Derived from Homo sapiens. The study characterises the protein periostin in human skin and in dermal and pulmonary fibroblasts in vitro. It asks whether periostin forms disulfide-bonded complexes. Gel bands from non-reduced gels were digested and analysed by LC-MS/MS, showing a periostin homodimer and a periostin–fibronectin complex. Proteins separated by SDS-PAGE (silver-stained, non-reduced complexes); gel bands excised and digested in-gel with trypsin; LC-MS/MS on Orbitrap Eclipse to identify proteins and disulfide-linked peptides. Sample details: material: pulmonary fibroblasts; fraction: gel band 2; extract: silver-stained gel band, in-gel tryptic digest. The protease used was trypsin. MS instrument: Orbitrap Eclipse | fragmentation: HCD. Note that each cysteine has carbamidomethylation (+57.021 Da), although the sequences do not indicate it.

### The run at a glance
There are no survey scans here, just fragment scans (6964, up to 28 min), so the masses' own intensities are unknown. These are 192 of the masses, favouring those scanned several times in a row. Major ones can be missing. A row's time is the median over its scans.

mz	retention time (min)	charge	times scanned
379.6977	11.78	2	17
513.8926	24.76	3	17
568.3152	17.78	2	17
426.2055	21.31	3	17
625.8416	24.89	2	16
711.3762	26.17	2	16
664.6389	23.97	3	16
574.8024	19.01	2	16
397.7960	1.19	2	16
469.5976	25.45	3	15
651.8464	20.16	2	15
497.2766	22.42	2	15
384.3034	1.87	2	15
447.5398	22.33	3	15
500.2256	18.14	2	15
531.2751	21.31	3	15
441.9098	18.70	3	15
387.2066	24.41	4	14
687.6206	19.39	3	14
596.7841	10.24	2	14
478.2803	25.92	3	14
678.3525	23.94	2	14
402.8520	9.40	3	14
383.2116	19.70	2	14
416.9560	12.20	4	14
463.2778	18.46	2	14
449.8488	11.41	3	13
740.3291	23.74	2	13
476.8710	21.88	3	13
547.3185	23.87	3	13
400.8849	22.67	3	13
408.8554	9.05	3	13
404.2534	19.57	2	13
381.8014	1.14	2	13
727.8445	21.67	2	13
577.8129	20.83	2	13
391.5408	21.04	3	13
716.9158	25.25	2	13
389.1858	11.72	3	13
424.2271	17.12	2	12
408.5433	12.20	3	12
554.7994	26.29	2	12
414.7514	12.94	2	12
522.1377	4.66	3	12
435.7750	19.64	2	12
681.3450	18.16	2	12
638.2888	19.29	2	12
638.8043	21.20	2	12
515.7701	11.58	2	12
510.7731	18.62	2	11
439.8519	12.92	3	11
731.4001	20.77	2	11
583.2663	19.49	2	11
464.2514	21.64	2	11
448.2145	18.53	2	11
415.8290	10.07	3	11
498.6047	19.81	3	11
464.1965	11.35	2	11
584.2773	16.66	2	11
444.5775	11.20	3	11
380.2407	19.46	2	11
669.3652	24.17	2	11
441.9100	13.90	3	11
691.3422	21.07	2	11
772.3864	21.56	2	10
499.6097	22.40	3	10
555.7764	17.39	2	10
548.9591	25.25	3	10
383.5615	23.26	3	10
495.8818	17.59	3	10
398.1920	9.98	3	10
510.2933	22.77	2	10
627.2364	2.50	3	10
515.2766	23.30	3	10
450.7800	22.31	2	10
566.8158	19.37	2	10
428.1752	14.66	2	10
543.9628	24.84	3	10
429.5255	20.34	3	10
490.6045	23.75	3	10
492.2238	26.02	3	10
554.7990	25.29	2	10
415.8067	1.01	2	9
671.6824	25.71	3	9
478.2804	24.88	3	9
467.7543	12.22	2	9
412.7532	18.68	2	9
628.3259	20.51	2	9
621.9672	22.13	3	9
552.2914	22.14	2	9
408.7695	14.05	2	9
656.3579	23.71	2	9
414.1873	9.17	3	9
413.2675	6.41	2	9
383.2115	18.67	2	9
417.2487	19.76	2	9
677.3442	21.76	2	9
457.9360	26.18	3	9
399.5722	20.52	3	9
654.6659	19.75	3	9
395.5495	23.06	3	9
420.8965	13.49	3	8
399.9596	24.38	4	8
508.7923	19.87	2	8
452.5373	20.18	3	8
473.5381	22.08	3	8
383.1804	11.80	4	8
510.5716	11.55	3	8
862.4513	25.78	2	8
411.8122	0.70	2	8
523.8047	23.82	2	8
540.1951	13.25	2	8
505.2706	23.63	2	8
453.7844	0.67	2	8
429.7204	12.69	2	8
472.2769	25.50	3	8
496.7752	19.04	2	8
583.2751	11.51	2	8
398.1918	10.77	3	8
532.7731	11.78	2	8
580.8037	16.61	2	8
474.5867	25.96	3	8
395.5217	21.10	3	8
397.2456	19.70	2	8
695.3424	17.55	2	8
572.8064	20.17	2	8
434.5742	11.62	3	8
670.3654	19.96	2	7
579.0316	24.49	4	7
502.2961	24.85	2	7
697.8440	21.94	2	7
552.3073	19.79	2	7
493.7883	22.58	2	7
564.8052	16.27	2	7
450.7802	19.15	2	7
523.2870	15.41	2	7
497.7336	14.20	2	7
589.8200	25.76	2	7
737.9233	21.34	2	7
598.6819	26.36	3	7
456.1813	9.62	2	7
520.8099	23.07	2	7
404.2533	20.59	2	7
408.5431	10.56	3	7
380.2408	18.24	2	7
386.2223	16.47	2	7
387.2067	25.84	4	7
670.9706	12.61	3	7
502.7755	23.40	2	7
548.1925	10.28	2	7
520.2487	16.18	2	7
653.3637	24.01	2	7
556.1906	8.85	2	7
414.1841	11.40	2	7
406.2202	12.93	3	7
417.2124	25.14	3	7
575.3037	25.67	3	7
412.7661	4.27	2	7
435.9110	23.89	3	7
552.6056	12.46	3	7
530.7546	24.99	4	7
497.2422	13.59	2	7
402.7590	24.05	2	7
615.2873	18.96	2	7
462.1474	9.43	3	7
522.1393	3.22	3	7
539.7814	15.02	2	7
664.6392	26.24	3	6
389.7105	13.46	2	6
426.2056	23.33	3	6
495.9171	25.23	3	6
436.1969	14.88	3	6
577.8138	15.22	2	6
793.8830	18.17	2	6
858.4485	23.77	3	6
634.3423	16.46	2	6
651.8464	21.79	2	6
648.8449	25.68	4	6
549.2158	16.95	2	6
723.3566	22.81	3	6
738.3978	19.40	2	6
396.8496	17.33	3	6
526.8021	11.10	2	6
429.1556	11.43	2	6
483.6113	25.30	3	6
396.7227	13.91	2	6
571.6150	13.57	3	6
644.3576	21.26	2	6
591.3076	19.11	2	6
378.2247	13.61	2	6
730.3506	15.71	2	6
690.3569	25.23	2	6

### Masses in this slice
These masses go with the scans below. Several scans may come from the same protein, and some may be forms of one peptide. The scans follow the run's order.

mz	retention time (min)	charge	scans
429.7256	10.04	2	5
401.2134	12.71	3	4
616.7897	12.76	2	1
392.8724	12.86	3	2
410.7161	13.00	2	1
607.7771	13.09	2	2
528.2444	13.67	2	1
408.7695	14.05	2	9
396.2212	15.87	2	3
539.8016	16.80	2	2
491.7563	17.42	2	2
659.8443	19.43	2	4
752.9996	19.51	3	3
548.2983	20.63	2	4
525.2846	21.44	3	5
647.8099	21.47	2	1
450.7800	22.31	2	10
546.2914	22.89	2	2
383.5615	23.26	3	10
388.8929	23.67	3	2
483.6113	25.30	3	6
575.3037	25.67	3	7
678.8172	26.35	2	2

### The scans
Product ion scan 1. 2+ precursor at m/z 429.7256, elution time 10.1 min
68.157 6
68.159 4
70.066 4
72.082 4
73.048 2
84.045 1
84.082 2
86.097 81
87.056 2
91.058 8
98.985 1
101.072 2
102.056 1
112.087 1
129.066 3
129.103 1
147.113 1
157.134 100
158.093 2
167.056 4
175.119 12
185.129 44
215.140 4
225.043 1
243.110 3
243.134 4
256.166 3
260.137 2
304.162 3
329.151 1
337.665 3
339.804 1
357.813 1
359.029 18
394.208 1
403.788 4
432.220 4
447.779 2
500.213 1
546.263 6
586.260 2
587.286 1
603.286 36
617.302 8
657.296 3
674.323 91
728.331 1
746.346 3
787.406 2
Putative peptide: ALAGNQER (very high)
From: Alpha-2-macroglobulin (A2M, Q7SIH1, Bos taurus), a common contaminant
Peak identities:
- y1+, 175.119
- y2+, 304.162
- y3+, 432.220
- y4+, 546.263
- y5+, 603.286
- y6+, 674.323
- y6++, 337.665
- y7+, 787.406
- y7++, 394.208
- b2+, 185.129
- b3+, 256.166
- y1-NH3+, 158.093
- y5-NH3+, 586.260
- y6-NH3+, 657.296
- y6-NH3++, 329.151
- a2+, 157.134
- internal AG, 129.066
- internal NQ, 243.110
- imm E-H2O, 84.045
- imm L/I, 86.097
- imm N, 87.056
- imm Q, 101.072
- imm E, 102.056
- imm R-NH3, 112.087

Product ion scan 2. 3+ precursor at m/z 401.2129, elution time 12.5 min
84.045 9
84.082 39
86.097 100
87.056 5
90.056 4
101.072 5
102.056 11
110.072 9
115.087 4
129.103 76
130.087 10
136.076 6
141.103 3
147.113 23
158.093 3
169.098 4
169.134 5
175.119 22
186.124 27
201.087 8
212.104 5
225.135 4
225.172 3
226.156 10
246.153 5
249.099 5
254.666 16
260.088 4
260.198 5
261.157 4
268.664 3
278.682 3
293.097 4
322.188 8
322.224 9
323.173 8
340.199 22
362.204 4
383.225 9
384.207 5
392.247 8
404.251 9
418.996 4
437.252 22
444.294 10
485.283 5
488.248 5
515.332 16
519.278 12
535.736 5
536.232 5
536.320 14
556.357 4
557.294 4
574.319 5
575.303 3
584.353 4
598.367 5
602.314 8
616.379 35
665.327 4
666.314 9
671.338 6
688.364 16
Putative peptide: KPNPVM(+15.99)N(+0.98)GSIK (very high)
From: Sushi, von Willebrand factor type A, EGF and pentraxin domain-containing protein 1 (SVEP1, Q4LDE5)
Peak identities:
- y1+, 147.113
- y2+, 260.198
- y4+, 404.251
- y5+, 519.278
- y6+, 666.314
- b2+, 226.156
- b3+, 340.199
- b4+, 437.252
- b5+, 536.320
- b5++, 268.664
- y1-H2O+, 129.103
- y1-NH3+, 130.087
- y6-CH4SO+, 602.314
- b3-H2O+, 322.188
- b3-NH3+, 323.173
- internal N(+0.98)GS, 260.088
- imm K-NH3, 84.082
- imm L/I, 86.097
- imm N, 87.056

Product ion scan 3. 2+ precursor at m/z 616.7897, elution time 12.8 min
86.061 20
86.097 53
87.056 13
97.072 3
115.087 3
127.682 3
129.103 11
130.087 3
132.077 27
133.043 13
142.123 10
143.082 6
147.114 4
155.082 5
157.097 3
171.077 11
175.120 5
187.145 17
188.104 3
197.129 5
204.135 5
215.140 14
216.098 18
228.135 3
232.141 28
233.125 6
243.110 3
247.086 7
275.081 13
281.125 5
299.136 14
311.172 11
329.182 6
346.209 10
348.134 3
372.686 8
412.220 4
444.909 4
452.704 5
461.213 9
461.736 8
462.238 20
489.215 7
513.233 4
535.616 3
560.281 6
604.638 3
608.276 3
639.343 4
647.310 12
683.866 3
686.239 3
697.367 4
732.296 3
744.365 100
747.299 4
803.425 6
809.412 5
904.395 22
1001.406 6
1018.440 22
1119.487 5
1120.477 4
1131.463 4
Putative peptide: ITNCPSVNDGR (very high)
From: Sushi, von Willebrand factor type A, EGF and pentraxin domain-containing protein 1 (SVEP1, Q4LDE5)
Peak identities:
- y1+, 175.120
- y2+, 232.141
- y4+, 461.213
- y5+, 560.281
- y6+, 647.310
- y7+, 744.365
- y7++, 372.686
- y8+, 904.395
- y8++, 452.704
- y9+, 1018.440
- y10+, 1119.487
- b2+, 215.140
- b3+, 329.182
- b4+, 489.215
- y9-NH3+, 1001.406
- b2-H2O+, 197.129
- b3-H2O+, 311.172
- a2+, 187.145
- precursor-NH3++, 608.276
- internal TN-CO, 188.104
- internal TN, 216.098
- internal NC-CO, 247.086
- internal NC, 275.081
- internal PSVND, 513.233
- imm L/I, 86.097
- imm N, 87.056
- imm C(cam), 133.043

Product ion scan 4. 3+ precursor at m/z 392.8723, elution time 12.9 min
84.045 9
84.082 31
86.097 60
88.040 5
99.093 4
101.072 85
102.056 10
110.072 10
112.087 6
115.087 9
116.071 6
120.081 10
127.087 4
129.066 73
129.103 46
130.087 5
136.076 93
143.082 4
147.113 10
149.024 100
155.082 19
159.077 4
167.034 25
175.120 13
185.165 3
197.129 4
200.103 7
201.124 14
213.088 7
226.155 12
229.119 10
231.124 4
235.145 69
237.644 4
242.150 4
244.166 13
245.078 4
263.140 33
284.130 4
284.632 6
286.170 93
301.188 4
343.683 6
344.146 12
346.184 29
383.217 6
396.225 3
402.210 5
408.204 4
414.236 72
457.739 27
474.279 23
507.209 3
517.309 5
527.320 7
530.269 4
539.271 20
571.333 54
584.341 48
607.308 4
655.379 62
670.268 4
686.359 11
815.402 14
Putative peptide: VYVEDPKGNR (very high)
From: Alpha-2-macroglobulin (A2M, Q7SIH1, Bos taurus), a common contaminant
Peak identities:
- y1+, 175.120
- y3+, 346.184
- y4+, 474.279
- y4++, 237.644
- y5+, 571.333
- y5++, 286.170
- y6+, 686.359
- y6++, 343.683
- y7+, 815.402
- y7++, 408.204
- y8++, 457.739
- y9++, 539.271
- b2+, 263.140
- y9-H2O++, 530.269
- a2+, 235.145
- internal VED, 344.146
- internal YVED, 507.209
- imm E-H2O, 84.045
- imm K-NH3, 84.082
- imm D, 88.040
- imm E, 102.056
- imm R-NH3, 112.087
- imm Y, 136.076

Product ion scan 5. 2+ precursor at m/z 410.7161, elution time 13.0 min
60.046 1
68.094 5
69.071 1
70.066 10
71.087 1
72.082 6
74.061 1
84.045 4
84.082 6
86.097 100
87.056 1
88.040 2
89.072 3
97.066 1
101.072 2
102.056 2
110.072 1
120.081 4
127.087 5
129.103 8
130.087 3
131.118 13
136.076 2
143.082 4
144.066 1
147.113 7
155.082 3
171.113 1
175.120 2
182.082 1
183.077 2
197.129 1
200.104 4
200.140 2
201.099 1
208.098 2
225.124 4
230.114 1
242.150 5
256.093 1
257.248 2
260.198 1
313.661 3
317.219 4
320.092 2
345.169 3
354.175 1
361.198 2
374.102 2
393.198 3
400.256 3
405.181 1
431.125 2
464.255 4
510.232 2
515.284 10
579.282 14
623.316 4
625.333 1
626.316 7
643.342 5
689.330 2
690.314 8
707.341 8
Putative peptide: LQDM(+15.99)GLK (very high)
From: Alpha-2-macroglobulin (A2M, Q7SIH1, Bos taurus), a common contaminant
Peak identities:
- y1+, 147.113
- y2+, 260.198
- y3+, 317.219
- y4+, 464.255
- y5+, 579.282
- y6+, 707.341
- y6++, 354.175
- b2+, 242.150
- y1-H2O+, 129.103
- y1-NH3+, 130.087
- y4-CH4SO+, 400.256
- y5-CH4SO+, 515.284
- y6-CH4SO+, 643.342
- y6-H2O+, 689.330
- y6-NH3+, 690.314
- y6-H2O++, 345.169
- b2-NH3+, 225.124
- internal GL, 171.113
- internal DM(+15.99)G, 320.092
- imm Q-NH3, 84.045
- imm K-NH3, 84.082
- imm L/I, 86.097
- imm D, 88.040
- imm Q, 101.072

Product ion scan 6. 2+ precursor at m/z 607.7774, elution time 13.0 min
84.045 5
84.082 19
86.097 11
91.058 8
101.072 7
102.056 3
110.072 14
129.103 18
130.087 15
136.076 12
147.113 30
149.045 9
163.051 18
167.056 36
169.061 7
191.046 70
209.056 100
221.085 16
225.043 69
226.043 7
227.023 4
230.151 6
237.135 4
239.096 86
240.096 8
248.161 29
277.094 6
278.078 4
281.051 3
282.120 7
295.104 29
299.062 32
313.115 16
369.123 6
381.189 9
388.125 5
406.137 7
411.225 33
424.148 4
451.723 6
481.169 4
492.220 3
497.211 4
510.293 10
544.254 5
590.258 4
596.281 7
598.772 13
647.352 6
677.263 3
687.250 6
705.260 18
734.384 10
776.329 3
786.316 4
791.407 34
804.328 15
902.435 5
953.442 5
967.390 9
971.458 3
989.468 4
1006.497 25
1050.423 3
Putative peptide: EGSQGSHVYTK + a sodium ion in place of a proton (+21.982 Da) (site open) (high)
From: Alpha-2-macroglobulin (A2M, Q7SIH1, Bos taurus), a common contaminant
Peak identities:
- y1+, 147.113
- y2+, 248.161
- y3+, 411.225
- y4+, 510.293
- y5+, 647.352
- y6+, 734.384
- y7+, 791.407
- y9+, 1006.497
- b2+, 209.056
- b4+, 424.148
- b5+, 481.169
- b7+, 705.260
- b8+, 804.328
- b9+, 967.390
- y1-H2O+, 129.103
- y1-NH3+, 130.087
- y2-H2O+, 230.151
- y8-NH3+, 902.435
- y8-NH3++, 451.723
- y9-NH3+, 989.468
- b2-H2O+, 191.046
- b3-H2O+, 278.078
- b4-H2O+, 406.137
- b7-H2O+, 687.250
- b8-H2O+, 786.316
- b10-H2O+, 1050.423
- a7+, 677.263
- a8+, 776.329
- precursor-H2O++, 598.772
- internal HV, 237.135
- internal GSH, 282.120
- internal GSHV, 381.189
- imm Q-NH3, 84.045
- imm K-NH3, 84.082
- imm Q, 101.072
- imm H, 110.072
- imm Y, 136.076

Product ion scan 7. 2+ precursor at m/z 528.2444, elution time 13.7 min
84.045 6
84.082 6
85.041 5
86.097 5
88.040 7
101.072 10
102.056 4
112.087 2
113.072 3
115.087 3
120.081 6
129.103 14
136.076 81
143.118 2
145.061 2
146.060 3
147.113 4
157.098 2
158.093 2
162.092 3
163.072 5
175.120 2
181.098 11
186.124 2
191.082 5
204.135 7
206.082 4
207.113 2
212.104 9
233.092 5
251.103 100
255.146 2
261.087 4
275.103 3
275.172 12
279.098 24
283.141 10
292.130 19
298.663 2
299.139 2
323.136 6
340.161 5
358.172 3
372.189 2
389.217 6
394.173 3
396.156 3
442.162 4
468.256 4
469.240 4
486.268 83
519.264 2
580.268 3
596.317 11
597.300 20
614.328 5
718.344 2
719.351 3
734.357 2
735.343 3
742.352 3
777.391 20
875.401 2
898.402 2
Putative peptide: DYYQPNAGK (very high)
From: Sushi, von Willebrand factor type A, EGF and pentraxin domain-containing protein 1 (SVEP1, Q4LDE5)
Peak identities:
- y1+, 147.113
- y2+, 204.135
- y3+, 275.172
- y4+, 389.217
- y5+, 486.268
- y6+, 614.328
- y7+, 777.391
- b2+, 279.098
- b3+, 442.162
- y1-H2O+, 129.103
- y2-H2O+, 186.124
- y4-NH3+, 372.189
- y5-NH3+, 469.240
- y6-NH3+, 597.300
- b2-H2O+, 261.087
- a1+, 88.040
- a2+, 251.103
- internal PN, 212.104
- internal PNA, 283.141
- internal YQ, 292.130
- internal QPN, 340.161
- imm Q-NH3, 84.045
- imm K-NH3, 84.082
- imm Q, 101.072
- imm Y, 136.076

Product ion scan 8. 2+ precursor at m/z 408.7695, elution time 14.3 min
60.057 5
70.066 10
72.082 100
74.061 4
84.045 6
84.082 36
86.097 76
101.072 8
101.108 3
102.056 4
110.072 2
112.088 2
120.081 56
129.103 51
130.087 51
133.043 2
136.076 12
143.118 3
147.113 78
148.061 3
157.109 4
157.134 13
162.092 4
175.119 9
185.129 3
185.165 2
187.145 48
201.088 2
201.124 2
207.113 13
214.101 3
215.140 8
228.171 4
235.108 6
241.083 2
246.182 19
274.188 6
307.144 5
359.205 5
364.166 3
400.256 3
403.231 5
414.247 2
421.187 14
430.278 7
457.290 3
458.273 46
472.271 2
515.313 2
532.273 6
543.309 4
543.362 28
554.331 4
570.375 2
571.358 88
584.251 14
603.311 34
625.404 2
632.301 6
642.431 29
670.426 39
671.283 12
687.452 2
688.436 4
Putative peptide: RTTVLVK (high)
From: Alpha-2-macroglobulin (A2M, Q7SIH1, Bos taurus), a common contaminant
Peak identities:
- y1+, 147.113
- y2+, 246.182
- b3+, 359.205
- b4+, 458.273
- b5+, 571.358
- b6+, 670.426
- y1-H2O+, 129.103
- y1-NH3+, 130.087
- y2-H2O+, 228.171
- b5-NH3+, 554.331
- a4+, 430.278
- a5+, 543.362
- a6+, 642.431
- precursor-NH3++, 400.256
- internal TV, 201.124
- imm V, 72.082
- imm T, 74.061
- imm K-NH3, 84.082
- imm L/I, 86.097
- imm K, 101.108
- imm R-NH3, 112.088

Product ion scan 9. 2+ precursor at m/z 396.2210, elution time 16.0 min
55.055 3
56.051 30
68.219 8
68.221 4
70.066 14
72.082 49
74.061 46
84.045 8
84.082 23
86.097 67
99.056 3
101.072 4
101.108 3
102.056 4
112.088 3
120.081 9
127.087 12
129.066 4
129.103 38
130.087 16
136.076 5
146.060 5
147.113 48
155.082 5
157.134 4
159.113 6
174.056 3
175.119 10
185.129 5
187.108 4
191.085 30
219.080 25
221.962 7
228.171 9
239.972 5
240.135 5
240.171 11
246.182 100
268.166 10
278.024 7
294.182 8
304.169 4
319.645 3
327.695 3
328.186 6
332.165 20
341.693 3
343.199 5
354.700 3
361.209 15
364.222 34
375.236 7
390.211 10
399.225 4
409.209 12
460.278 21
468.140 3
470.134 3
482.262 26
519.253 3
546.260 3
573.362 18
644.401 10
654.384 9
Putative peptide: M(+15.99)AIVDVK (very high)
From: Alpha-2-macroglobulin (A2M, Q7SIH1, Bos taurus), a common contaminant
Peak identities:
- y1+, 147.113
- y2+, 246.182
- y3+, 361.209
- y4+, 460.278
- y5+, 573.362
- y6+, 644.401
- b2+, 219.080
- b3+, 332.165
- b5+, 546.260
- y1-H2O+, 129.103
- y1-NH3+, 130.087
- y2-H2O+, 228.171
- y3-H2O+, 343.199
- b2-CH4SO+, 155.082
- b3-CH4SO+, 268.166
- b5-CH4SO+, 482.262
- a2+, 191.085
- a3+, 304.169
- precursor-CH4SO++, 364.222
- internal AI-CO, 157.134
- internal AI, 185.129
- internal IVD, 328.186
- internal AIVD, 399.225
- imm V, 72.082
- imm K-NH3, 84.082
- imm L/I, 86.097
- imm K, 101.108

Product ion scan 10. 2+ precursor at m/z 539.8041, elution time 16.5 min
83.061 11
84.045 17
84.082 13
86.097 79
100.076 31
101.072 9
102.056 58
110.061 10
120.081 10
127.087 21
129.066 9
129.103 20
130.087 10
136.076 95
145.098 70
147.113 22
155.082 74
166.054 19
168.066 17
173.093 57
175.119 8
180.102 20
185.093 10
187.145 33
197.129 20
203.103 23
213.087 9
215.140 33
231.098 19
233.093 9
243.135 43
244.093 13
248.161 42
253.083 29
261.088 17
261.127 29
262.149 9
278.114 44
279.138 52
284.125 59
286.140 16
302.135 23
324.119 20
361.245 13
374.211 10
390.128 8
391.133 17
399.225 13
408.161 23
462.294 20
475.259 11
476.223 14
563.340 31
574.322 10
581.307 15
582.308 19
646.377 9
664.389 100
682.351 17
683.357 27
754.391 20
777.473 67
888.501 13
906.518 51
Putative peptide: ATEITTTITK (very high)
From: Alpha-2-macroglobulin (A2M, Q7SIH1, Bos taurus), a common contaminant
Peak identities:
- y1+, 147.113
- y2+, 248.161
- y3+, 361.245
- y4+, 462.294
- y5+, 563.340
- y6+, 664.389
- y7+, 777.473
- y8+, 906.518
- b2+, 173.093
- b3+, 302.135
- y1-H2O+, 129.103
- y1-NH3+, 130.087
- y6-H2O+, 646.377
- y8-H2O+, 888.501
- b2-H2O+, 155.082
- b3-H2O+, 284.125
- a2+, 145.098
- internal TT-H2O, 185.093
- internal IT-CO, 187.145
- internal IT-H2O, 197.129
- internal TT, 203.103
- internal TE-H2O, 213.087
- internal IT, 215.140
- internal TE, 231.098
- internal EI, 243.135
- imm E-H2O, 84.045
- imm K-NH3, 84.082
- imm L/I, 86.097
- imm E, 102.056

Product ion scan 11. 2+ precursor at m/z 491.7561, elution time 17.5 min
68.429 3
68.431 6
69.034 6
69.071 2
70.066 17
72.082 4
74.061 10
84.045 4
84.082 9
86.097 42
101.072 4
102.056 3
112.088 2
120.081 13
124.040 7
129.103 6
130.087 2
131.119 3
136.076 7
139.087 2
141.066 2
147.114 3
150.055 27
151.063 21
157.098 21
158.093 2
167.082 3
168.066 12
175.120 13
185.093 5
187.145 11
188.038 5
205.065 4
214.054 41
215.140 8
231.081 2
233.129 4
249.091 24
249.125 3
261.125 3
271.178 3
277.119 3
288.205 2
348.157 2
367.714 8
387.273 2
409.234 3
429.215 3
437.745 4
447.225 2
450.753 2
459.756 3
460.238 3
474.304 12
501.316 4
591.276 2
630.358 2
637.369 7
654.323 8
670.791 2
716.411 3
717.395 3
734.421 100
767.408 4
Putative peptide: TM(+15.99)PYSVIR (very high)
From: Alpha-2-macroglobulin (A2M, Q7SIH1, Bos taurus) (or a close relative), a common contaminant
Peak identities:
- y1+, 175.120
- y2+, 288.205
- y3+, 387.273
- y4+, 474.304
- y5+, 637.369
- y6+, 734.421
- y6++, 367.714
- b2+, 249.091
- y1-NH3+, 158.093
- y2-NH3+, 271.178
- y6-H2O+, 716.411
- y6-NH3+, 717.395
- b2-CH4SO+, 185.093
- b2-H2O+, 231.081
- a1+, 74.061
- precursor-CH4SO++, 459.756
- internal PY-CO, 233.129
- internal PY, 261.125
- internal PYS, 348.157
- internal PYSV, 447.225
- imm P, 70.066
- imm V, 72.082
- imm L/I, 86.097
- imm R-NH3, 112.088
- imm Y, 136.076

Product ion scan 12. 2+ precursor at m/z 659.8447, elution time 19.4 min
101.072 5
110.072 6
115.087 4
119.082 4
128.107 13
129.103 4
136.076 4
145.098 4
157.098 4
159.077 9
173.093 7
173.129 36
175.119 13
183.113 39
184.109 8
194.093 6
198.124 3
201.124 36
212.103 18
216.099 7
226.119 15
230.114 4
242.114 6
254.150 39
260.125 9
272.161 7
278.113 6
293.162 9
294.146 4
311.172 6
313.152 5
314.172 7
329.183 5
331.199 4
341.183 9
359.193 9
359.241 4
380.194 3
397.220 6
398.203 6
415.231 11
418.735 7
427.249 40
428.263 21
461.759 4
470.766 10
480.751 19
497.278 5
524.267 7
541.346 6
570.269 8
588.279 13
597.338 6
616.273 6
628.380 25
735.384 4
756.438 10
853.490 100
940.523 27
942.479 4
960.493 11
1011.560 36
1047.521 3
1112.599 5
Putative peptide: none found

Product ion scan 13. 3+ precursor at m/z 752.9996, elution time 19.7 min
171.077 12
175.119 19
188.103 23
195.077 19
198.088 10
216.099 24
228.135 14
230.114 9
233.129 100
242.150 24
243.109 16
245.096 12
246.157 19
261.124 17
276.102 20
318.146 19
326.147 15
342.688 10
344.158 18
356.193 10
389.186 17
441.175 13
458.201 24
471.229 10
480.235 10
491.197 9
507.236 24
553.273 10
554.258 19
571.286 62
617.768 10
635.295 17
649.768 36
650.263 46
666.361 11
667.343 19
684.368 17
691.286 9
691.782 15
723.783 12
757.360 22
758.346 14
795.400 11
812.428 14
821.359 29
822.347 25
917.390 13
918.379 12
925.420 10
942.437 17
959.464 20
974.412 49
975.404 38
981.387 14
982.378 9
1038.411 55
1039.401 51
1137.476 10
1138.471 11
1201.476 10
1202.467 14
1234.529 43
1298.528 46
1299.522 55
Putative peptide: NTQNLLQM(+15.99)PYGCGEQNM(+15.99)AR (very high)
From: Alpha-2-macroglobulin (A2M, Q7SIH1, Bos taurus), a common contaminant
Peak identities:
- y1+, 175.119
- y2+, 246.157
- y4+, 507.236
- y5+, 635.295
- y7+, 821.359
- y8+, 981.387
- y8++, 491.197
- y9+, 1038.411
- y10+, 1201.476
- y11+, 1298.528
- y11++, 649.768
- b2+, 216.099
- b3+, 344.158
- b4+, 458.201
- b5+, 571.286
- b6+, 684.368
- b7+, 812.428
- b8+, 959.464
- y7-CH4SO+, 757.360
- y8-CH4SO+, 917.390
- y9-CH4SO+, 974.412
- y10-CH4SO+, 1137.476
- y11-CH4SO+, 1234.529
- y11-CH4SO++, 617.768
- b2-H2O+, 198.088
- b3-H2O+, 326.147
- b4-NH3+, 441.175
- b5-H2O+, 553.273
- b5-NH3+, 554.258
- b6-H2O+, 666.361
- b6-NH3+, 667.343
- b7-NH3+, 795.400
- b8-NH3+, 942.437
- a2+, 188.103
- internal NL, 228.135
- internal TQ, 230.114
- internal PY-CO, 233.129
- internal LQ, 242.150
- internal QN, 243.109
- internal M(+15.99)P, 245.096
- internal PY, 261.124
- internal QM(+15.99), 276.102
- internal PYG, 318.146
- internal QNL, 356.193
- internal LQM(+15.99), 389.186
- y11++ M+1, 650.263
- y10-CH4SO+ M+1, 1138.471
- y11+ M+1, 1299.522

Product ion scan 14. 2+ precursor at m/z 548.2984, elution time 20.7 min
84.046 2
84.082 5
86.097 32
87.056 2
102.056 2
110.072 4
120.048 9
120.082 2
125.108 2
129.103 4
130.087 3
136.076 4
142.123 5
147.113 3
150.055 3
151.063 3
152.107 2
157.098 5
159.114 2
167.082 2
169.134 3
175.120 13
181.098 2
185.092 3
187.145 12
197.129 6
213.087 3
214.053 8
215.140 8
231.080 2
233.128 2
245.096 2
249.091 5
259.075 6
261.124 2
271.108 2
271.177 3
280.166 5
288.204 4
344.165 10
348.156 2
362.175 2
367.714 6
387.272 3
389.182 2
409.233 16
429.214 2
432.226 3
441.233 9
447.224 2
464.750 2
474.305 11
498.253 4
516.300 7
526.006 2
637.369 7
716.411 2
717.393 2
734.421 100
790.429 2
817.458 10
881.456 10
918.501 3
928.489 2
Against scan 11, the neutral mass is about 113.08 Da heavier. Recurring here: that scan's y1+, y2+, y3+, y4+, y5+, y6+ and y6++. Shifted by that mass: that scan's b2+ to 362.175 (b3+ here).
Putative peptide: LTM(+15.99)PYSVIR (very high)
From: Alpha-2-macroglobulin (A2M, Q7SIH1, Bos taurus) (or a close relative), a common contaminant
Peak identities:
- y1+, 175.120
- y2+, 288.204
- y3+, 387.272
- y4+, 474.305
- y5+, 637.369
- y6+, 734.421
- y6++, 367.714
- y7+, 881.456
- y7++, 441.233
- b2+, 215.140
- b3+, 362.175
- y2-NH3+, 271.177
- y6-H2O+, 716.411
- y6-NH3+, 717.393
- y7-CH4SO+, 817.458
- y7-CH4SO++, 409.233
- y7-H2O++, 432.226
- y8-CH4SO+, 918.501
- b2-H2O+, 197.129
- b3-H2O+, 344.165
- a2+, 187.145
- precursor-CH4SO++, 516.300
- internal TM(+15.99)-H2O, 231.080
- internal PY-CO, 233.128
- internal M(+15.99)P, 245.096
- internal TM(+15.99), 249.091
- internal PY, 261.124
- internal PYS, 348.156
- internal PYSV, 447.224
- imm L/I, 86.097
- imm Y, 136.076

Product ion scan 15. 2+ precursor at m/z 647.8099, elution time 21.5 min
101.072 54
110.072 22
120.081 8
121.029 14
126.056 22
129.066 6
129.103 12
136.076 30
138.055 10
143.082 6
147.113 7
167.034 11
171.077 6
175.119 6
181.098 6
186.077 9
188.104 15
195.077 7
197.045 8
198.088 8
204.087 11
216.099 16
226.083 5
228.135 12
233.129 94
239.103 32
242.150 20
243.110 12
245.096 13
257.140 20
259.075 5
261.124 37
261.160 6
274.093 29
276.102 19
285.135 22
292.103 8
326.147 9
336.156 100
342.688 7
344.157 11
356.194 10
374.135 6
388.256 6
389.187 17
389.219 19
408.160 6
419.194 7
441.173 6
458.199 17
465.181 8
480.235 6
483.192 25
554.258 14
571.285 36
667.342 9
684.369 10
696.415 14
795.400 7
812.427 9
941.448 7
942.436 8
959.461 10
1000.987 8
Compared with scan 13, the neutral mass is about 962.37 Da lighter. Recurring here: scan 13's b2+, b3+, b4+, b5+, b6+, b7+ and b8+. Shifted by that mass: that scan's y10+ to 239.103 (y2+ here), y11+ to 336.156 (y3+ here).
Putative peptide: NTQNLLQM(+15.99)PYG (very high)
From: Alpha-2-macroglobulin (A2M, Q7SIH1, Bos taurus), a common contaminant
Peak identities:
- y2+, 239.103
- y3+, 336.156
- y4+, 483.192
- b2+, 216.099
- b3+, 344.157
- b4+, 458.199
- b5+, 571.285
- b6+, 684.369
- b7+, 812.427
- b8+, 959.461
- y4-CH4SO+, 419.194
- y4-H2O+, 465.181
- b2-H2O+, 198.088
- b3-H2O+, 326.147
- b4-NH3+, 441.173
- b5-NH3+, 554.258
- b6-NH3+, 667.342
- b7-NH3+, 795.400
- b8-H2O+, 941.448
- b8-NH3+, 942.436
- a2+, 188.104
- internal QNL, 356.194
- internal LQM(+15.99), 389.187
- internal M(+15.99)PY, 408.160
- imm Q, 101.072
- imm Y, 136.076

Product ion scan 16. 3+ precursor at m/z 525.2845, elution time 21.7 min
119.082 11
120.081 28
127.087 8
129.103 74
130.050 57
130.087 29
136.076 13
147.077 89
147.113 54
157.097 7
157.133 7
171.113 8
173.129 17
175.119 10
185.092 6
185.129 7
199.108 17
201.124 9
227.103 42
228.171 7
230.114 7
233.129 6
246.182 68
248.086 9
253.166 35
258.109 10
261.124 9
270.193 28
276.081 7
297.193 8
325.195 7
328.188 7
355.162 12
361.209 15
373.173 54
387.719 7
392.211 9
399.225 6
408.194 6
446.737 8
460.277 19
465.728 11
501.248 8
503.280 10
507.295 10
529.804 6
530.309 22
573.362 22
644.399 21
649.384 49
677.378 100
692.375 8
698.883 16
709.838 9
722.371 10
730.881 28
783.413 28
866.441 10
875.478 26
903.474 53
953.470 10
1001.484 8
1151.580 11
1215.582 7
Against scan 9, the neutral mass is about 782.40 Da heavier. Shared peaks include scan 9's y1+, y2+, y3+, y4+, y5+ and y6+. Moved by the same mass: that scan's b2+ to 1001.484 (b10+ here).
Putative peptide: IGSRPASNM(+15.99)AIVDVK (very high)
From: Alpha-2-macroglobulin (A2M, Q7SIH1, Bos taurus), a common contaminant
Peak identities:
- y1+, 147.113
- y2+, 246.182
- y3+, 361.209
- y4+, 460.277
- y5+, 573.362
- y6+, 644.399
- y14++, 730.881
- b2+, 171.113
- b8+, 783.413
- b8++, 392.211
- b9++, 465.728
- b10+, 1001.484
- b10++, 501.248
- y1-H2O+, 129.103
- y1-NH3+, 130.087
- y2-H2O+, 228.171
- y14-CH4SO++, 698.883
- y14-NH3++, 722.371
- internal IVD, 328.188
- internal AIVD, 399.225

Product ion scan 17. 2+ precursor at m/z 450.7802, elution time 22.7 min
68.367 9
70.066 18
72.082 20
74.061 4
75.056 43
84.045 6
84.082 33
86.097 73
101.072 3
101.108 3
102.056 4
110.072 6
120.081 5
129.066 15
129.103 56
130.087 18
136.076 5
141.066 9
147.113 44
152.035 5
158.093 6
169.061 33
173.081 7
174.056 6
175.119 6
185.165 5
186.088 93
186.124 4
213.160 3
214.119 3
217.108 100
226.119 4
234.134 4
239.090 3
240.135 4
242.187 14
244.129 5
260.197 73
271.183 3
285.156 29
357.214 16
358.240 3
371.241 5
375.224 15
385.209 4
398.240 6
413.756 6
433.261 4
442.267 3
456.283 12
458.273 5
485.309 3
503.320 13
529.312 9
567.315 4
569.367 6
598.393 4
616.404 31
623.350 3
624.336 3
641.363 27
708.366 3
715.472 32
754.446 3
Putative peptide: GQVLKDLK (very high)
From: Alpha-2-macroglobulin (A2M, Q7SIH1, Bos taurus), a common contaminant
Peak identities:
- y1+, 147.113
- y2+, 260.197
- y3+, 375.224
- y4+, 503.320
- y5+, 616.404
- y6+, 715.472
- y6++, 358.240
- b2+, 186.088
- b3+, 285.156
- b4+, 398.240
- b6+, 641.363
- b7+, 754.446
- y1-H2O+, 129.103
- y1-NH3+, 130.087
- y2-H2O+, 242.187
- y3-H2O+, 357.214
- y4-H2O+, 485.309
- y5-H2O+, 598.393
- y7-NH3++, 413.756
- b2-NH3+, 169.061
- b6-H2O+, 623.350
- b6-NH3+, 624.336
- a2+, 158.093
- precursor-NH3++, 442.267
- internal VL-CO, 185.165
- internal VL, 213.160
- internal KD, 244.129
- internal VLKD, 456.283
- imm V, 72.082
- imm Q-NH3, 84.045
- imm K-NH3, 84.082
- imm L/I, 86.097
- imm Q, 101.072
- imm K, 101.108

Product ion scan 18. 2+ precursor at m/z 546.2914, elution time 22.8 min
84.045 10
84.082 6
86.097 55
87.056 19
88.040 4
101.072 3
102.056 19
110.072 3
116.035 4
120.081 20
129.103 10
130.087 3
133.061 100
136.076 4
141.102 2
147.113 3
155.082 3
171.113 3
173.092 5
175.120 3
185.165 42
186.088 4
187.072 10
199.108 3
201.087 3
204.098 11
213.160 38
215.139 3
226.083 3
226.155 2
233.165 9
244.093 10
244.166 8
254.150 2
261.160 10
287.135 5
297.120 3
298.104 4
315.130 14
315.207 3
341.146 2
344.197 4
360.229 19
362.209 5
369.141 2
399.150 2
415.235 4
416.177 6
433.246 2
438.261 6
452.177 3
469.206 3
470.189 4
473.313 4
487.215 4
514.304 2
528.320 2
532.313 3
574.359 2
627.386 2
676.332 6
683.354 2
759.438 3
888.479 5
Putative peptide: VIFITANEAN (very high)
From: Alpha-2-macroglobulin (A2M, Q7SIH1, Bos taurus), a common contaminant
Peak identities:
- y1+, 133.061
- y2+, 204.098
- b2+, 213.160
- b3+, 360.229
- b4+, 473.313
- b5+, 574.359
- b7+, 759.438
- b8+, 888.479
- y1-NH3+, 116.035
- y2-H2O+, 186.088
- y2-NH3+, 187.072
- y3-H2O+, 315.130
- b6-H2O+, 627.386
- a2+, 185.165
- internal TA-H2O, 155.082
- internal TA, 173.092
- internal EA, 201.087
- internal IT, 215.139
- internal NE-H2O, 226.083
- internal IF-CO, 233.165
- internal NE, 244.093
- internal IF, 261.160
- internal TAN, 287.135
- internal FIT-H2O, 344.197
- internal FIT, 362.209
- internal TANE, 416.177
- internal FITA, 433.246
- imm E-H2O, 84.045
- imm L/I, 86.097
- imm N, 87.056
- imm E, 102.056
- imm F, 120.081

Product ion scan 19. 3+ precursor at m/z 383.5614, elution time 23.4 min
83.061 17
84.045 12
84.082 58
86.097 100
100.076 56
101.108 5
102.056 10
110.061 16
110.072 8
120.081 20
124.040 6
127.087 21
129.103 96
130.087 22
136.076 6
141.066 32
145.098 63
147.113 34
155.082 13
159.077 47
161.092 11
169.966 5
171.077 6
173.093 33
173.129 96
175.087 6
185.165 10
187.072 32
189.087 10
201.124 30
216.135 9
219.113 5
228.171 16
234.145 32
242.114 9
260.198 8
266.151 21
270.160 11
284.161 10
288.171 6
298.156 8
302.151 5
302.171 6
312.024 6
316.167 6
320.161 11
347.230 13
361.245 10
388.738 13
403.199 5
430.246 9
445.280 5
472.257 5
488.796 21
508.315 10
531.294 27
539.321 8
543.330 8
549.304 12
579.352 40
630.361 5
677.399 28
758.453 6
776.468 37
Putative peptide: ATSIVKW(+15.99)ISK (high)
From: Alpha-2-macroglobulin (A2M, Q7SIH1, Bos taurus), a common contaminant
Peak identities:
- y1+, 147.113
- y2+, 234.145
- y3+, 347.230
- y4+, 549.304
- y5+, 677.399
- y6+, 776.468
- y6++, 388.738
- y7++, 445.280
- y8++, 488.796
- y9++, 539.321
- b2+, 173.093
- y1-H2O+, 129.103
- y1-NH3+, 130.087
- y2-H2O+, 216.135
- y4-H2O+, 531.294
- y4-H2O++, 266.151
- y6-H2O+, 758.453
- b2-H2O+, 155.082
- b3-H2O+, 242.114
- a2+, 145.098
- internal TSI-H2O, 284.161
- internal TSI, 302.171
- internal W(+15.99)IS, 403.199
- internal VKW(+15.99), 430.246
- internal IVKW(+15.99), 543.330
- imm K-NH3, 84.082
- imm L/I, 86.097
- imm K, 101.108

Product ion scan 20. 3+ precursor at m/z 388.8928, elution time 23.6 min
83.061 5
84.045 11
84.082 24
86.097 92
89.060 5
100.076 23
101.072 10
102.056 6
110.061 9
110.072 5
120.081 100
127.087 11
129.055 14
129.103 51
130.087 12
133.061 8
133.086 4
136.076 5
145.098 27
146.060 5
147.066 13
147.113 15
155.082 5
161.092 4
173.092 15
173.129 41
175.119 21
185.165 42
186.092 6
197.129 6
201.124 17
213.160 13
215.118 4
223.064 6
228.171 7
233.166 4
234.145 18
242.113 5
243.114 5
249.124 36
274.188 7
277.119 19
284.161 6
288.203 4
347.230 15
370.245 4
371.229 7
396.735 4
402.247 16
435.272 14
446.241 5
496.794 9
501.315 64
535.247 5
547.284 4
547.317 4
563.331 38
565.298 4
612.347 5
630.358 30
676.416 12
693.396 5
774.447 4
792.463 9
Against scan 19, the neutral mass is about 15.99 Da heavier. The peaks in common include that scan's b2+, y1+, y2+ and y3+. Shifted by that mass, divided by the ion's charge: scan 19's y4+ to 565.298, y5+ to 693.396, y6+ to 792.463, y6++ to 396.735, y8++ to 496.794.
Putative peptide: ATSIVKW(+31.99)ISK (high)
From: Alpha-2-macroglobulin (A2M, Q7SIH1, Bos taurus), a common contaminant
Peak identities:
- y1+, 147.113
- y2+, 234.145
- y3+, 347.230
- y4+, 565.298
- y5+, 693.396
- y6+, 792.463
- y6++, 396.735
- y8++, 496.794
- y9++, 547.317
- b2+, 173.092
- y1-H2O+, 129.103
- y1-NH3+, 130.087
- y4-H2O+, 547.284
- y6-H2O+, 774.447
- b2-H2O+, 155.082
- b3-H2O+, 242.113
- a2+, 145.098
- internal VKW(+31.99), 446.241
- imm K-NH3, 84.082
- imm L/I, 86.097

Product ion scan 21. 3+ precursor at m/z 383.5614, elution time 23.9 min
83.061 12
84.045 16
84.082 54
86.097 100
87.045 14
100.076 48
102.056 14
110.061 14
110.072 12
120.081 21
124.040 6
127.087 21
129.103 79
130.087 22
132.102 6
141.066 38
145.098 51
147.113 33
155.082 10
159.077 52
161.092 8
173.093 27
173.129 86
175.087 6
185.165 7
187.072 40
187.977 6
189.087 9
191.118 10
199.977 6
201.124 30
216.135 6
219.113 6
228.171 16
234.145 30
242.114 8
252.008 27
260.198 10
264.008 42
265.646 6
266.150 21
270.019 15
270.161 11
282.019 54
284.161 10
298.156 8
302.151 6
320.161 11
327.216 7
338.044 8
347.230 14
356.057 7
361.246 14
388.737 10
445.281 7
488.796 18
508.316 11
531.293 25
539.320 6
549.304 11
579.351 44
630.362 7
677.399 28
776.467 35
The same precursor as scan 19 and at about the same time. The peaks in common include that scan's y3+, y4+, y5+, y6+, y6++, y7++, y8++ and y9++.
Putative peptide: ATSIVKW(+15.99)ISK (high)
From: Alpha-2-macroglobulin (A2M, Q7SIH1, Bos taurus), a common contaminant
Peak identities:
- y1+, 147.113
- y2+, 234.145
- y3+, 347.230
- y4+, 549.304
- y5+, 677.399
- y6+, 776.467
- y6++, 388.737
- y7++, 445.281
- y8++, 488.796
- y9++, 539.320
- b2+, 173.093
- y1-H2O+, 129.103
- y1-NH3+, 130.087
- y2-H2O+, 216.135
- y4-H2O+, 531.293
- y4-H2O++, 266.150
- b2-H2O+, 155.082
- b3-H2O+, 242.114
- a2+, 145.098
- imm K-NH3, 84.082
- imm L/I, 86.097

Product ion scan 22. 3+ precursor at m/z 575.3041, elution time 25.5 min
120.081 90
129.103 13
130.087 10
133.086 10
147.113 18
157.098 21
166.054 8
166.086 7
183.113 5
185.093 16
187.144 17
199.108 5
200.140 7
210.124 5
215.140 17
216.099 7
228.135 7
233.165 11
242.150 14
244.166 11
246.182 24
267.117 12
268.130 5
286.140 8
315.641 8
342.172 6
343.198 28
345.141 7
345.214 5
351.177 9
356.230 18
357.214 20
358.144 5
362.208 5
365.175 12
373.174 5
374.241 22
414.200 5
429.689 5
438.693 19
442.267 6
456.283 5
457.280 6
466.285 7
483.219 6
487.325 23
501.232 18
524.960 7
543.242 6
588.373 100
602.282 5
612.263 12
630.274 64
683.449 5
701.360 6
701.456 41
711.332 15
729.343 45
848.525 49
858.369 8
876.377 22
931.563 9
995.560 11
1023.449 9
Putative peptide: SPTSQEVM(+15.99)FLTIQVK (high) or PSTSQEVM(+15.99)FLTIQVK (very low)
The order of two neighbouring residues is in doubt.
From: Alpha-2-macroglobulin (A2M, Q7SIH1, Bos taurus), a common contaminant
Peak identities for the leading candidate:
- y1+, 147.113
- y2+, 246.182
- y3+, 374.241
- y4+, 487.325
- y4++, 244.166
- y5+, 588.373
- y6+, 701.456
- y7+, 848.525
- y8+, 995.560
- b2+, 185.093
- b3+, 286.140
- b4+, 373.174
- b5+, 501.232
- b6+, 630.274
- b7+, 729.343
- b8+, 876.377
- b9+, 1023.449
- y1-H2O+, 129.103
- y1-NH3+, 130.087
- y3-H2O+, 356.230
- y3-NH3+, 357.214
- y6-H2O+, 683.449
- y8-CH4SO+, 931.563
- b3-H2O+, 268.130
- b5-H2O+, 483.219
- b6-H2O+, 612.263
- b7-H2O+, 711.332
- b8-H2O+, 858.369
- a2+, 157.098
- a6+, 602.282
- internal LT-CO, 187.144
- internal PT, 199.108
- internal QV-CO, 200.140
- internal LT, 215.140
- internal SQ, 216.099
- internal QV, 228.135
- internal IQ, 242.150
- internal TIQ, 343.198
- internal SQE, 345.141
- internal FLT, 362.208
- internal PTSQ, 414.200
- internal TIQV, 442.267
- internal LTIQ, 456.283
- internal PTSQE, 543.242
- imm F, 120.081

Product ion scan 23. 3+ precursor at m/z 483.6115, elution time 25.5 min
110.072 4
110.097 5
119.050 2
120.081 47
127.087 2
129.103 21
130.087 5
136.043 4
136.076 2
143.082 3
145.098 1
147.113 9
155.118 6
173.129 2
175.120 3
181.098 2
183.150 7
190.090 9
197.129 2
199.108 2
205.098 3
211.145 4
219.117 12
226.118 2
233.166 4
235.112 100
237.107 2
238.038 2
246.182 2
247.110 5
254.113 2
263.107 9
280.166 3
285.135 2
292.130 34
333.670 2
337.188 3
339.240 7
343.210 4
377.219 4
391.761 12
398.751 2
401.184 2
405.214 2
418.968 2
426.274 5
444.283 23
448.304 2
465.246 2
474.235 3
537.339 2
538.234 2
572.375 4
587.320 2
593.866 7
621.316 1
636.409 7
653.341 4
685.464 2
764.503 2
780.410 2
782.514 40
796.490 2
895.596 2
Putative peptide: M(+31.99)VSGFIPLKPTVK (high)
From: Alpha-2-macroglobulin (A2M, Q7SIH1, Bos taurus) (or a close relative), a common contaminant
Peak identities:
- y1+, 147.113
- y2+, 246.182
- y4+, 444.283
- y5+, 572.375
- y6+, 685.464
- y7+, 782.514
- y7++, 391.761
- y8+, 895.596
- y8++, 448.304
- y11++, 593.866
- b2+, 263.107
- y1-H2O+, 129.103
- y1-NH3+, 130.087
- y4-H2O+, 426.274
- y7-H2O+, 764.503
- a1+, 136.043
- a2+, 235.112
- internal PT-H2O, 181.098
- internal IP-CO, 183.150
- internal PT, 199.108
- internal GF, 205.098
- internal IP, 211.145
- internal SGF, 292.130
- internal PLK, 339.240
- internal SGFI, 405.214
- internal PLKPT, 537.339
- internal PLKPTV, 636.409
- imm F, 120.081

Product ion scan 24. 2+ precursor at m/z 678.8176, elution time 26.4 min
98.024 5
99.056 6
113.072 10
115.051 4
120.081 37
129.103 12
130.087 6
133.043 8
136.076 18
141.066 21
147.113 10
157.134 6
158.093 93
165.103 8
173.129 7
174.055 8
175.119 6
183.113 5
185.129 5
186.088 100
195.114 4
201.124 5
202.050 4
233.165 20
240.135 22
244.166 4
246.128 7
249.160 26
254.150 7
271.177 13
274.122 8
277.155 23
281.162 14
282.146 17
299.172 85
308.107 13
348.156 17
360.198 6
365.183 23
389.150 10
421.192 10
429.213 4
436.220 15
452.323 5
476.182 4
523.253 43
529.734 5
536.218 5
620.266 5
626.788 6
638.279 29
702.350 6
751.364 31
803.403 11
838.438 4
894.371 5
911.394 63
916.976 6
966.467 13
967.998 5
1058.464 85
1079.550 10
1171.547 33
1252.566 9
Putative peptide: NALFCLDSAW(+31.99)K (high)
From: Alpha-2-macroglobulin (A2M, Q7SIH1, Bos taurus), a common contaminant
Peak identities:
- y1+, 147.113
- y2+, 365.183
- y3+, 436.220
- y4+, 523.253
- y5+, 638.279
- y6+, 751.364
- y7+, 911.394
- y8+, 1058.464
- y8++, 529.734
- y9+, 1171.547
- b2+, 186.088
- b3+, 299.172
- y1-H2O+, 129.103
- y1-NH3+, 130.087
- y2-NH3+, 348.156
- y5-H2O+, 620.266
- y7-NH3+, 894.371
- b3-H2O+, 281.162
- b3-NH3+, 282.146
- b4-NH3+, 429.213
- a2+, 158.093
- a3+, 271.177
- internal AL-CO, 157.134
- internal AL, 185.129
- internal CL-CO, 246.128
- internal CL, 274.122
- internal FC, 308.107
- internal CLD, 389.150
- internal LFC, 421.192
- internal CLDS, 476.182
- internal FCLD, 536.218
- imm F, 120.081
- imm C(cam), 133.043

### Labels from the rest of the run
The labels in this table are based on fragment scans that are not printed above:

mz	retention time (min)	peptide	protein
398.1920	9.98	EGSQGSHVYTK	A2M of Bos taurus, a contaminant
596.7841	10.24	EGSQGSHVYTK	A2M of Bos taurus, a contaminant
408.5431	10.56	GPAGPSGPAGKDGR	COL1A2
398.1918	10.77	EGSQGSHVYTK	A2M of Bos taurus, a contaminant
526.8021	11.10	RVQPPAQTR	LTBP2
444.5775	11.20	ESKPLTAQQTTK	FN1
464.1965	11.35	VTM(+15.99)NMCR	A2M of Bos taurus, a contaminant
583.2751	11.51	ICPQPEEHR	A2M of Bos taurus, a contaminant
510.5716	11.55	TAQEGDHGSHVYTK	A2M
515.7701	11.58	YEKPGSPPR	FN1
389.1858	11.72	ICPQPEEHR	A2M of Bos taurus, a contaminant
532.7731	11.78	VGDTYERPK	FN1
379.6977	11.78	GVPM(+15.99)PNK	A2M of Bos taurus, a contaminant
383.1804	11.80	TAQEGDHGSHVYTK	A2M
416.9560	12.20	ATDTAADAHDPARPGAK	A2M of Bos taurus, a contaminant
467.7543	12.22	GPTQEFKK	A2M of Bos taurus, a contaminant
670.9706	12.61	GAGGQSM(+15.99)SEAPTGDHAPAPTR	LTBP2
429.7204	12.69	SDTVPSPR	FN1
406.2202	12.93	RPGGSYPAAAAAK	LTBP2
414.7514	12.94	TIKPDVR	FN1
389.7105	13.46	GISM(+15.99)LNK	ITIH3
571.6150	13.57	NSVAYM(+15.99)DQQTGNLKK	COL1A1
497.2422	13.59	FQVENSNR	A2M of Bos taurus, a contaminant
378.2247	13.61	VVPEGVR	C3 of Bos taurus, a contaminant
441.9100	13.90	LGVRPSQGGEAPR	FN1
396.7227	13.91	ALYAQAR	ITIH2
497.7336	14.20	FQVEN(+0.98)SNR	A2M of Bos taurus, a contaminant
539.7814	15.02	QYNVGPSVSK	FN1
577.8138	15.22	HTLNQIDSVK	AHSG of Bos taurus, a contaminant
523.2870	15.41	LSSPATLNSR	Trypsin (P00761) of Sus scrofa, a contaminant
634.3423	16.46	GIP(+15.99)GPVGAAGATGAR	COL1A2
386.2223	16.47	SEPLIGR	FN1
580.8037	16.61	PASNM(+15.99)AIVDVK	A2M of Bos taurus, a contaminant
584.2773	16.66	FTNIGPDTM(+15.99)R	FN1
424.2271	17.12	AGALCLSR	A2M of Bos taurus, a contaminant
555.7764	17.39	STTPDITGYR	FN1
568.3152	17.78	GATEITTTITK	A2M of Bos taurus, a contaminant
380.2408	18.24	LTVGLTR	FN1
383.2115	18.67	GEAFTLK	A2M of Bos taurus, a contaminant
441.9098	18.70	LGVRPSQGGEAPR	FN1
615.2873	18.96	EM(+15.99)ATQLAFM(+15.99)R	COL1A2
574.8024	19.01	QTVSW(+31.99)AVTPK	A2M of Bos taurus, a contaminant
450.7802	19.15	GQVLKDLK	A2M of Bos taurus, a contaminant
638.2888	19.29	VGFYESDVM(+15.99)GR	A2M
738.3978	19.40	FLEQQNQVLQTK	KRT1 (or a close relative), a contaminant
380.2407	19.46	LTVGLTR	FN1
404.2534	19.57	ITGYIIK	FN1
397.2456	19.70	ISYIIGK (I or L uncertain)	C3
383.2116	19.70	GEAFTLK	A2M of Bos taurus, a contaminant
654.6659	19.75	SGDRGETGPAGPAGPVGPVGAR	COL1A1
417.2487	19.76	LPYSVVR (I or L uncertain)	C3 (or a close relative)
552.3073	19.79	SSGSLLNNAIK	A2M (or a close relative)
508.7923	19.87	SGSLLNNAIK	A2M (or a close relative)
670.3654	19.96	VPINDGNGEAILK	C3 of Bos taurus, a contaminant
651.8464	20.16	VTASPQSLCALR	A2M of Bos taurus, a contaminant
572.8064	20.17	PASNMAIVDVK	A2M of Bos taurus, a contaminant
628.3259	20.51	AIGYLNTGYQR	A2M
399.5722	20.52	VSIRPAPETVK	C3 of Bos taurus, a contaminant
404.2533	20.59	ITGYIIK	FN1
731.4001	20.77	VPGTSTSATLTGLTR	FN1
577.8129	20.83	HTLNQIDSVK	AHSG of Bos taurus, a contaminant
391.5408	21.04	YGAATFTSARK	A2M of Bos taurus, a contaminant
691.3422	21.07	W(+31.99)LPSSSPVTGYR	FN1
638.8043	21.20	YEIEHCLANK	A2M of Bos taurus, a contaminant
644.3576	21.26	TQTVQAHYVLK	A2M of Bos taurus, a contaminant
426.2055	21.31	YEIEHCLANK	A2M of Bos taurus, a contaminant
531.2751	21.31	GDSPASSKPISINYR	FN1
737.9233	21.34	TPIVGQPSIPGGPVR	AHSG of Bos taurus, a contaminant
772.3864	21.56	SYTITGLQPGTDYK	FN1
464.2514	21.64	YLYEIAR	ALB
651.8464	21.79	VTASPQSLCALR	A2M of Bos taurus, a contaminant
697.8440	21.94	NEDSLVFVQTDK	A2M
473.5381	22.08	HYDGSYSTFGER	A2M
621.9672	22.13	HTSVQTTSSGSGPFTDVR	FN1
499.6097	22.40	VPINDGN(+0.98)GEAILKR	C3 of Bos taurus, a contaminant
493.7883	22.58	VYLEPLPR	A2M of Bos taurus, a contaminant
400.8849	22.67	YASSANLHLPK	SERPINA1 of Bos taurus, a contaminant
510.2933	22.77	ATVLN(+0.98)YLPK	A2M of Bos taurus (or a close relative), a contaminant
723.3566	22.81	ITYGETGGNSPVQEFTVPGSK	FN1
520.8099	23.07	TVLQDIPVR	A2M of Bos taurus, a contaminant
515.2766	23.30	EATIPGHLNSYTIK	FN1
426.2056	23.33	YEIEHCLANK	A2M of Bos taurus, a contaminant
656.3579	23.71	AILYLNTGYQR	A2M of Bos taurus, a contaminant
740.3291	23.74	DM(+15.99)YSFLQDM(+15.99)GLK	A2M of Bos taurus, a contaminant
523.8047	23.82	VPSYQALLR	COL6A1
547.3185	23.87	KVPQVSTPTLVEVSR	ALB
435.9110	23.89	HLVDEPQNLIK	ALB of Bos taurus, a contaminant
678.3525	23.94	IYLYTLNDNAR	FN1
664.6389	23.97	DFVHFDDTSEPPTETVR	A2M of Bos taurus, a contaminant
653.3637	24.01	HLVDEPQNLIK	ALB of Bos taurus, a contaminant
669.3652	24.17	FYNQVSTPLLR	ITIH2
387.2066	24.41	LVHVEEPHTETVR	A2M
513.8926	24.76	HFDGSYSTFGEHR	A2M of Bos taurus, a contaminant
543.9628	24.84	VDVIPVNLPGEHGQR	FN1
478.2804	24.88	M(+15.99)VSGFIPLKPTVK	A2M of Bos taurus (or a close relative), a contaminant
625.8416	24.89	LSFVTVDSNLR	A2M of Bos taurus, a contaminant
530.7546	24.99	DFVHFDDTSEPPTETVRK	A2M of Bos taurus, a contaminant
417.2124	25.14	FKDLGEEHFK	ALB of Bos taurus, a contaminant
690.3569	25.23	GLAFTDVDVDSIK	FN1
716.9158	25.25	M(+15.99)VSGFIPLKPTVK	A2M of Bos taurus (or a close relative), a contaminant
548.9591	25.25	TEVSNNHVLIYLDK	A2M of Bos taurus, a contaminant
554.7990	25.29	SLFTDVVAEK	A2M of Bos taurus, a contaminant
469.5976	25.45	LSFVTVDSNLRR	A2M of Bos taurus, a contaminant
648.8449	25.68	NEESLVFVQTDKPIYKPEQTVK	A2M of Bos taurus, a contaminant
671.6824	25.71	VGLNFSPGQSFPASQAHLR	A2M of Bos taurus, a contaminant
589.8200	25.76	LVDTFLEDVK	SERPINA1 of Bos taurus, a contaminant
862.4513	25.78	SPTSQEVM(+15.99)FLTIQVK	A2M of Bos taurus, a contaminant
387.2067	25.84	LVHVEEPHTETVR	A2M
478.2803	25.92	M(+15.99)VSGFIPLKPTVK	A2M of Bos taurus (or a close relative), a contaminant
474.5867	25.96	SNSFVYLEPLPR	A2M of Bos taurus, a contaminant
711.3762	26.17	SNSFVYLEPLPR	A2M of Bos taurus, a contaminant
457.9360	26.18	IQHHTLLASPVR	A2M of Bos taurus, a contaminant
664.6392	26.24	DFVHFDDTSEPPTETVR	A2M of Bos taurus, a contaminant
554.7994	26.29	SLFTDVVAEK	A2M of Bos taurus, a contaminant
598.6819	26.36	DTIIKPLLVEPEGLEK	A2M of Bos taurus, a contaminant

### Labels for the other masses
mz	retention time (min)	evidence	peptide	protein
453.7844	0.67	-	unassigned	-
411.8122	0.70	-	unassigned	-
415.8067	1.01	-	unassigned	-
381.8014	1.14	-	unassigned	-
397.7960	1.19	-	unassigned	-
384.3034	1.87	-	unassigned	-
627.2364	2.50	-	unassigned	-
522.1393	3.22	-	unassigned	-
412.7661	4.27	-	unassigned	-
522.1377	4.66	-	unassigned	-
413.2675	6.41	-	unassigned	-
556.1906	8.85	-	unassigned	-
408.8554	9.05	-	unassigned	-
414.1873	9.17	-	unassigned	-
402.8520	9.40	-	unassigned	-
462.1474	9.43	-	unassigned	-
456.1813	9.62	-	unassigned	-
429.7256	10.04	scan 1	ALAGNQER	A2M of Bos taurus, a contaminant
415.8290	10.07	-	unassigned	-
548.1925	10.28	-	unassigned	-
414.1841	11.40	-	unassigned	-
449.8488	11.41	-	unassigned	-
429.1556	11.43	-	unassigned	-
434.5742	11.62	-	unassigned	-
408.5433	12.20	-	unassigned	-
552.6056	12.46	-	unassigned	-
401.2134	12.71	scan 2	KPNPVM(+15.99)N(+0.98)GSIK	SVEP1
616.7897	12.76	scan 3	ITNCPSVNDGR	SVEP1
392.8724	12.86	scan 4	VYVEDPKGNR	A2M of Bos taurus, a contaminant
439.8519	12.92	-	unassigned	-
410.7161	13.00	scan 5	LQDM(+15.99)GLK	A2M of Bos taurus, a contaminant
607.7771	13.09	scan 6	EGSQGSHVYTK with a sodium ion in place of a proton (+21.982 Da); the site is not settled	A2M of Bos taurus, a contaminant
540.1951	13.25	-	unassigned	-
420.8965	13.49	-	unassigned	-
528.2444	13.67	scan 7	DYYQPNAGK	SVEP1
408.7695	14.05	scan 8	RTTVLVK	A2M of Bos taurus, a contaminant
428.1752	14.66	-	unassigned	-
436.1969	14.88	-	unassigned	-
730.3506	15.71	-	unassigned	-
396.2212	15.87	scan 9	M(+15.99)AIVDVK	A2M of Bos taurus, a contaminant
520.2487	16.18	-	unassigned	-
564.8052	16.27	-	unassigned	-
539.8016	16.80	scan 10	ATEITTTITK	A2M of Bos taurus, a contaminant
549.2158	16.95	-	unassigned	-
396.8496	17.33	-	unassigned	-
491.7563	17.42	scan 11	TM(+15.99)PYSVIR	A2M of Bos taurus (or a close relative), a contaminant
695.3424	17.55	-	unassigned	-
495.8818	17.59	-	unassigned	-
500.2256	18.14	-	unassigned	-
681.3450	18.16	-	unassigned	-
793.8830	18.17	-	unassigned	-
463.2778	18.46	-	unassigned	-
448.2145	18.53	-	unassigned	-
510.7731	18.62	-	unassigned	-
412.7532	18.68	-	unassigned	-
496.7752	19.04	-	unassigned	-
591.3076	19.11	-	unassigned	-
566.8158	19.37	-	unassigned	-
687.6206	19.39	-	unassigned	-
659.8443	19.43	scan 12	unassigned	-
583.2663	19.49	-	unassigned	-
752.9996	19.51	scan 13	NTQNLLQM(+15.99)PYGCGEQNM(+15.99)AR	A2M of Bos taurus, a contaminant
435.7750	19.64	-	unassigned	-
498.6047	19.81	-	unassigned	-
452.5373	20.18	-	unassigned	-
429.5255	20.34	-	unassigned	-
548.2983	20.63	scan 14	LTM(+15.99)PYSVIR	A2M of Bos taurus (or a close relative), a contaminant
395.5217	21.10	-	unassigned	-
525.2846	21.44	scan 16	IGSRPASNM(+15.99)AIVDVK	A2M of Bos taurus, a contaminant
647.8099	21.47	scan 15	NTQNLLQM(+15.99)PYG	A2M of Bos taurus, a contaminant
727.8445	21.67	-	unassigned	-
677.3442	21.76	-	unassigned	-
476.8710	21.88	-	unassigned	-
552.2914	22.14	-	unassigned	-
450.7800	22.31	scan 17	GQVLKDLK	A2M of Bos taurus, a contaminant
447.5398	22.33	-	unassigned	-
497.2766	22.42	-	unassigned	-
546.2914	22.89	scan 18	VIFITANEAN	A2M of Bos taurus, a contaminant
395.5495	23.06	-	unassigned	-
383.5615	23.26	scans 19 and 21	ATSIVKW(+15.99)ISK	A2M of Bos taurus, a contaminant
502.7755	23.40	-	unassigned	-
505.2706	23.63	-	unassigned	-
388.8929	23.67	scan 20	ATSIVKW(+31.99)ISK	A2M of Bos taurus, a contaminant
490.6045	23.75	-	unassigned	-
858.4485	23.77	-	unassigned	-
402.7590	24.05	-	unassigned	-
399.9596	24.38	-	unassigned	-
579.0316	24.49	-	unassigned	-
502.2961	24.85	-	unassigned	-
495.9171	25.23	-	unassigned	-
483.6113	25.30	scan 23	M(+31.99)VSGFIPLKPTVK	A2M of Bos taurus (or a close relative), a contaminant
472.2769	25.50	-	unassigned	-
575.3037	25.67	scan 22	SPTSQEVM(+15.99)FLTIQVK	A2M of Bos taurus, a contaminant
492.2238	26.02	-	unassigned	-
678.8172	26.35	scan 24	NALFCLDSAW(+31.99)K	A2M of Bos taurus, a contaminant

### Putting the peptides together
- Scans 1, 4, 5, 6, 8, 9, 10, 11, 13, 14, 15, 16, 17, 18, 19, 20, 21, 22, 23 and 24: 18 peptides of Alpha-2-macroglobulin (A2M, Q7SIH1, Bos taurus), a common contaminant. These scans cover residues 94-108, 117-123, 165-174, 340-349, 383-392, 484-491, 672-678, 798-806, 998-1016, 1160-1170, 1174-1184, 1192-1199, 1268-1277 and 1407-1434 of its 1510 residues. 3 of the peptides could also come from a close relative.
- Scans 2, 3 and 7: 3 peptides of Sushi, von Willebrand factor type A, EGF and pentraxin domain-containing protein 1 (SVEP1, Q4LDE5). These scans cover residues 1129-1137, 1499-1509 and 2777-2787 of its 3571 residues.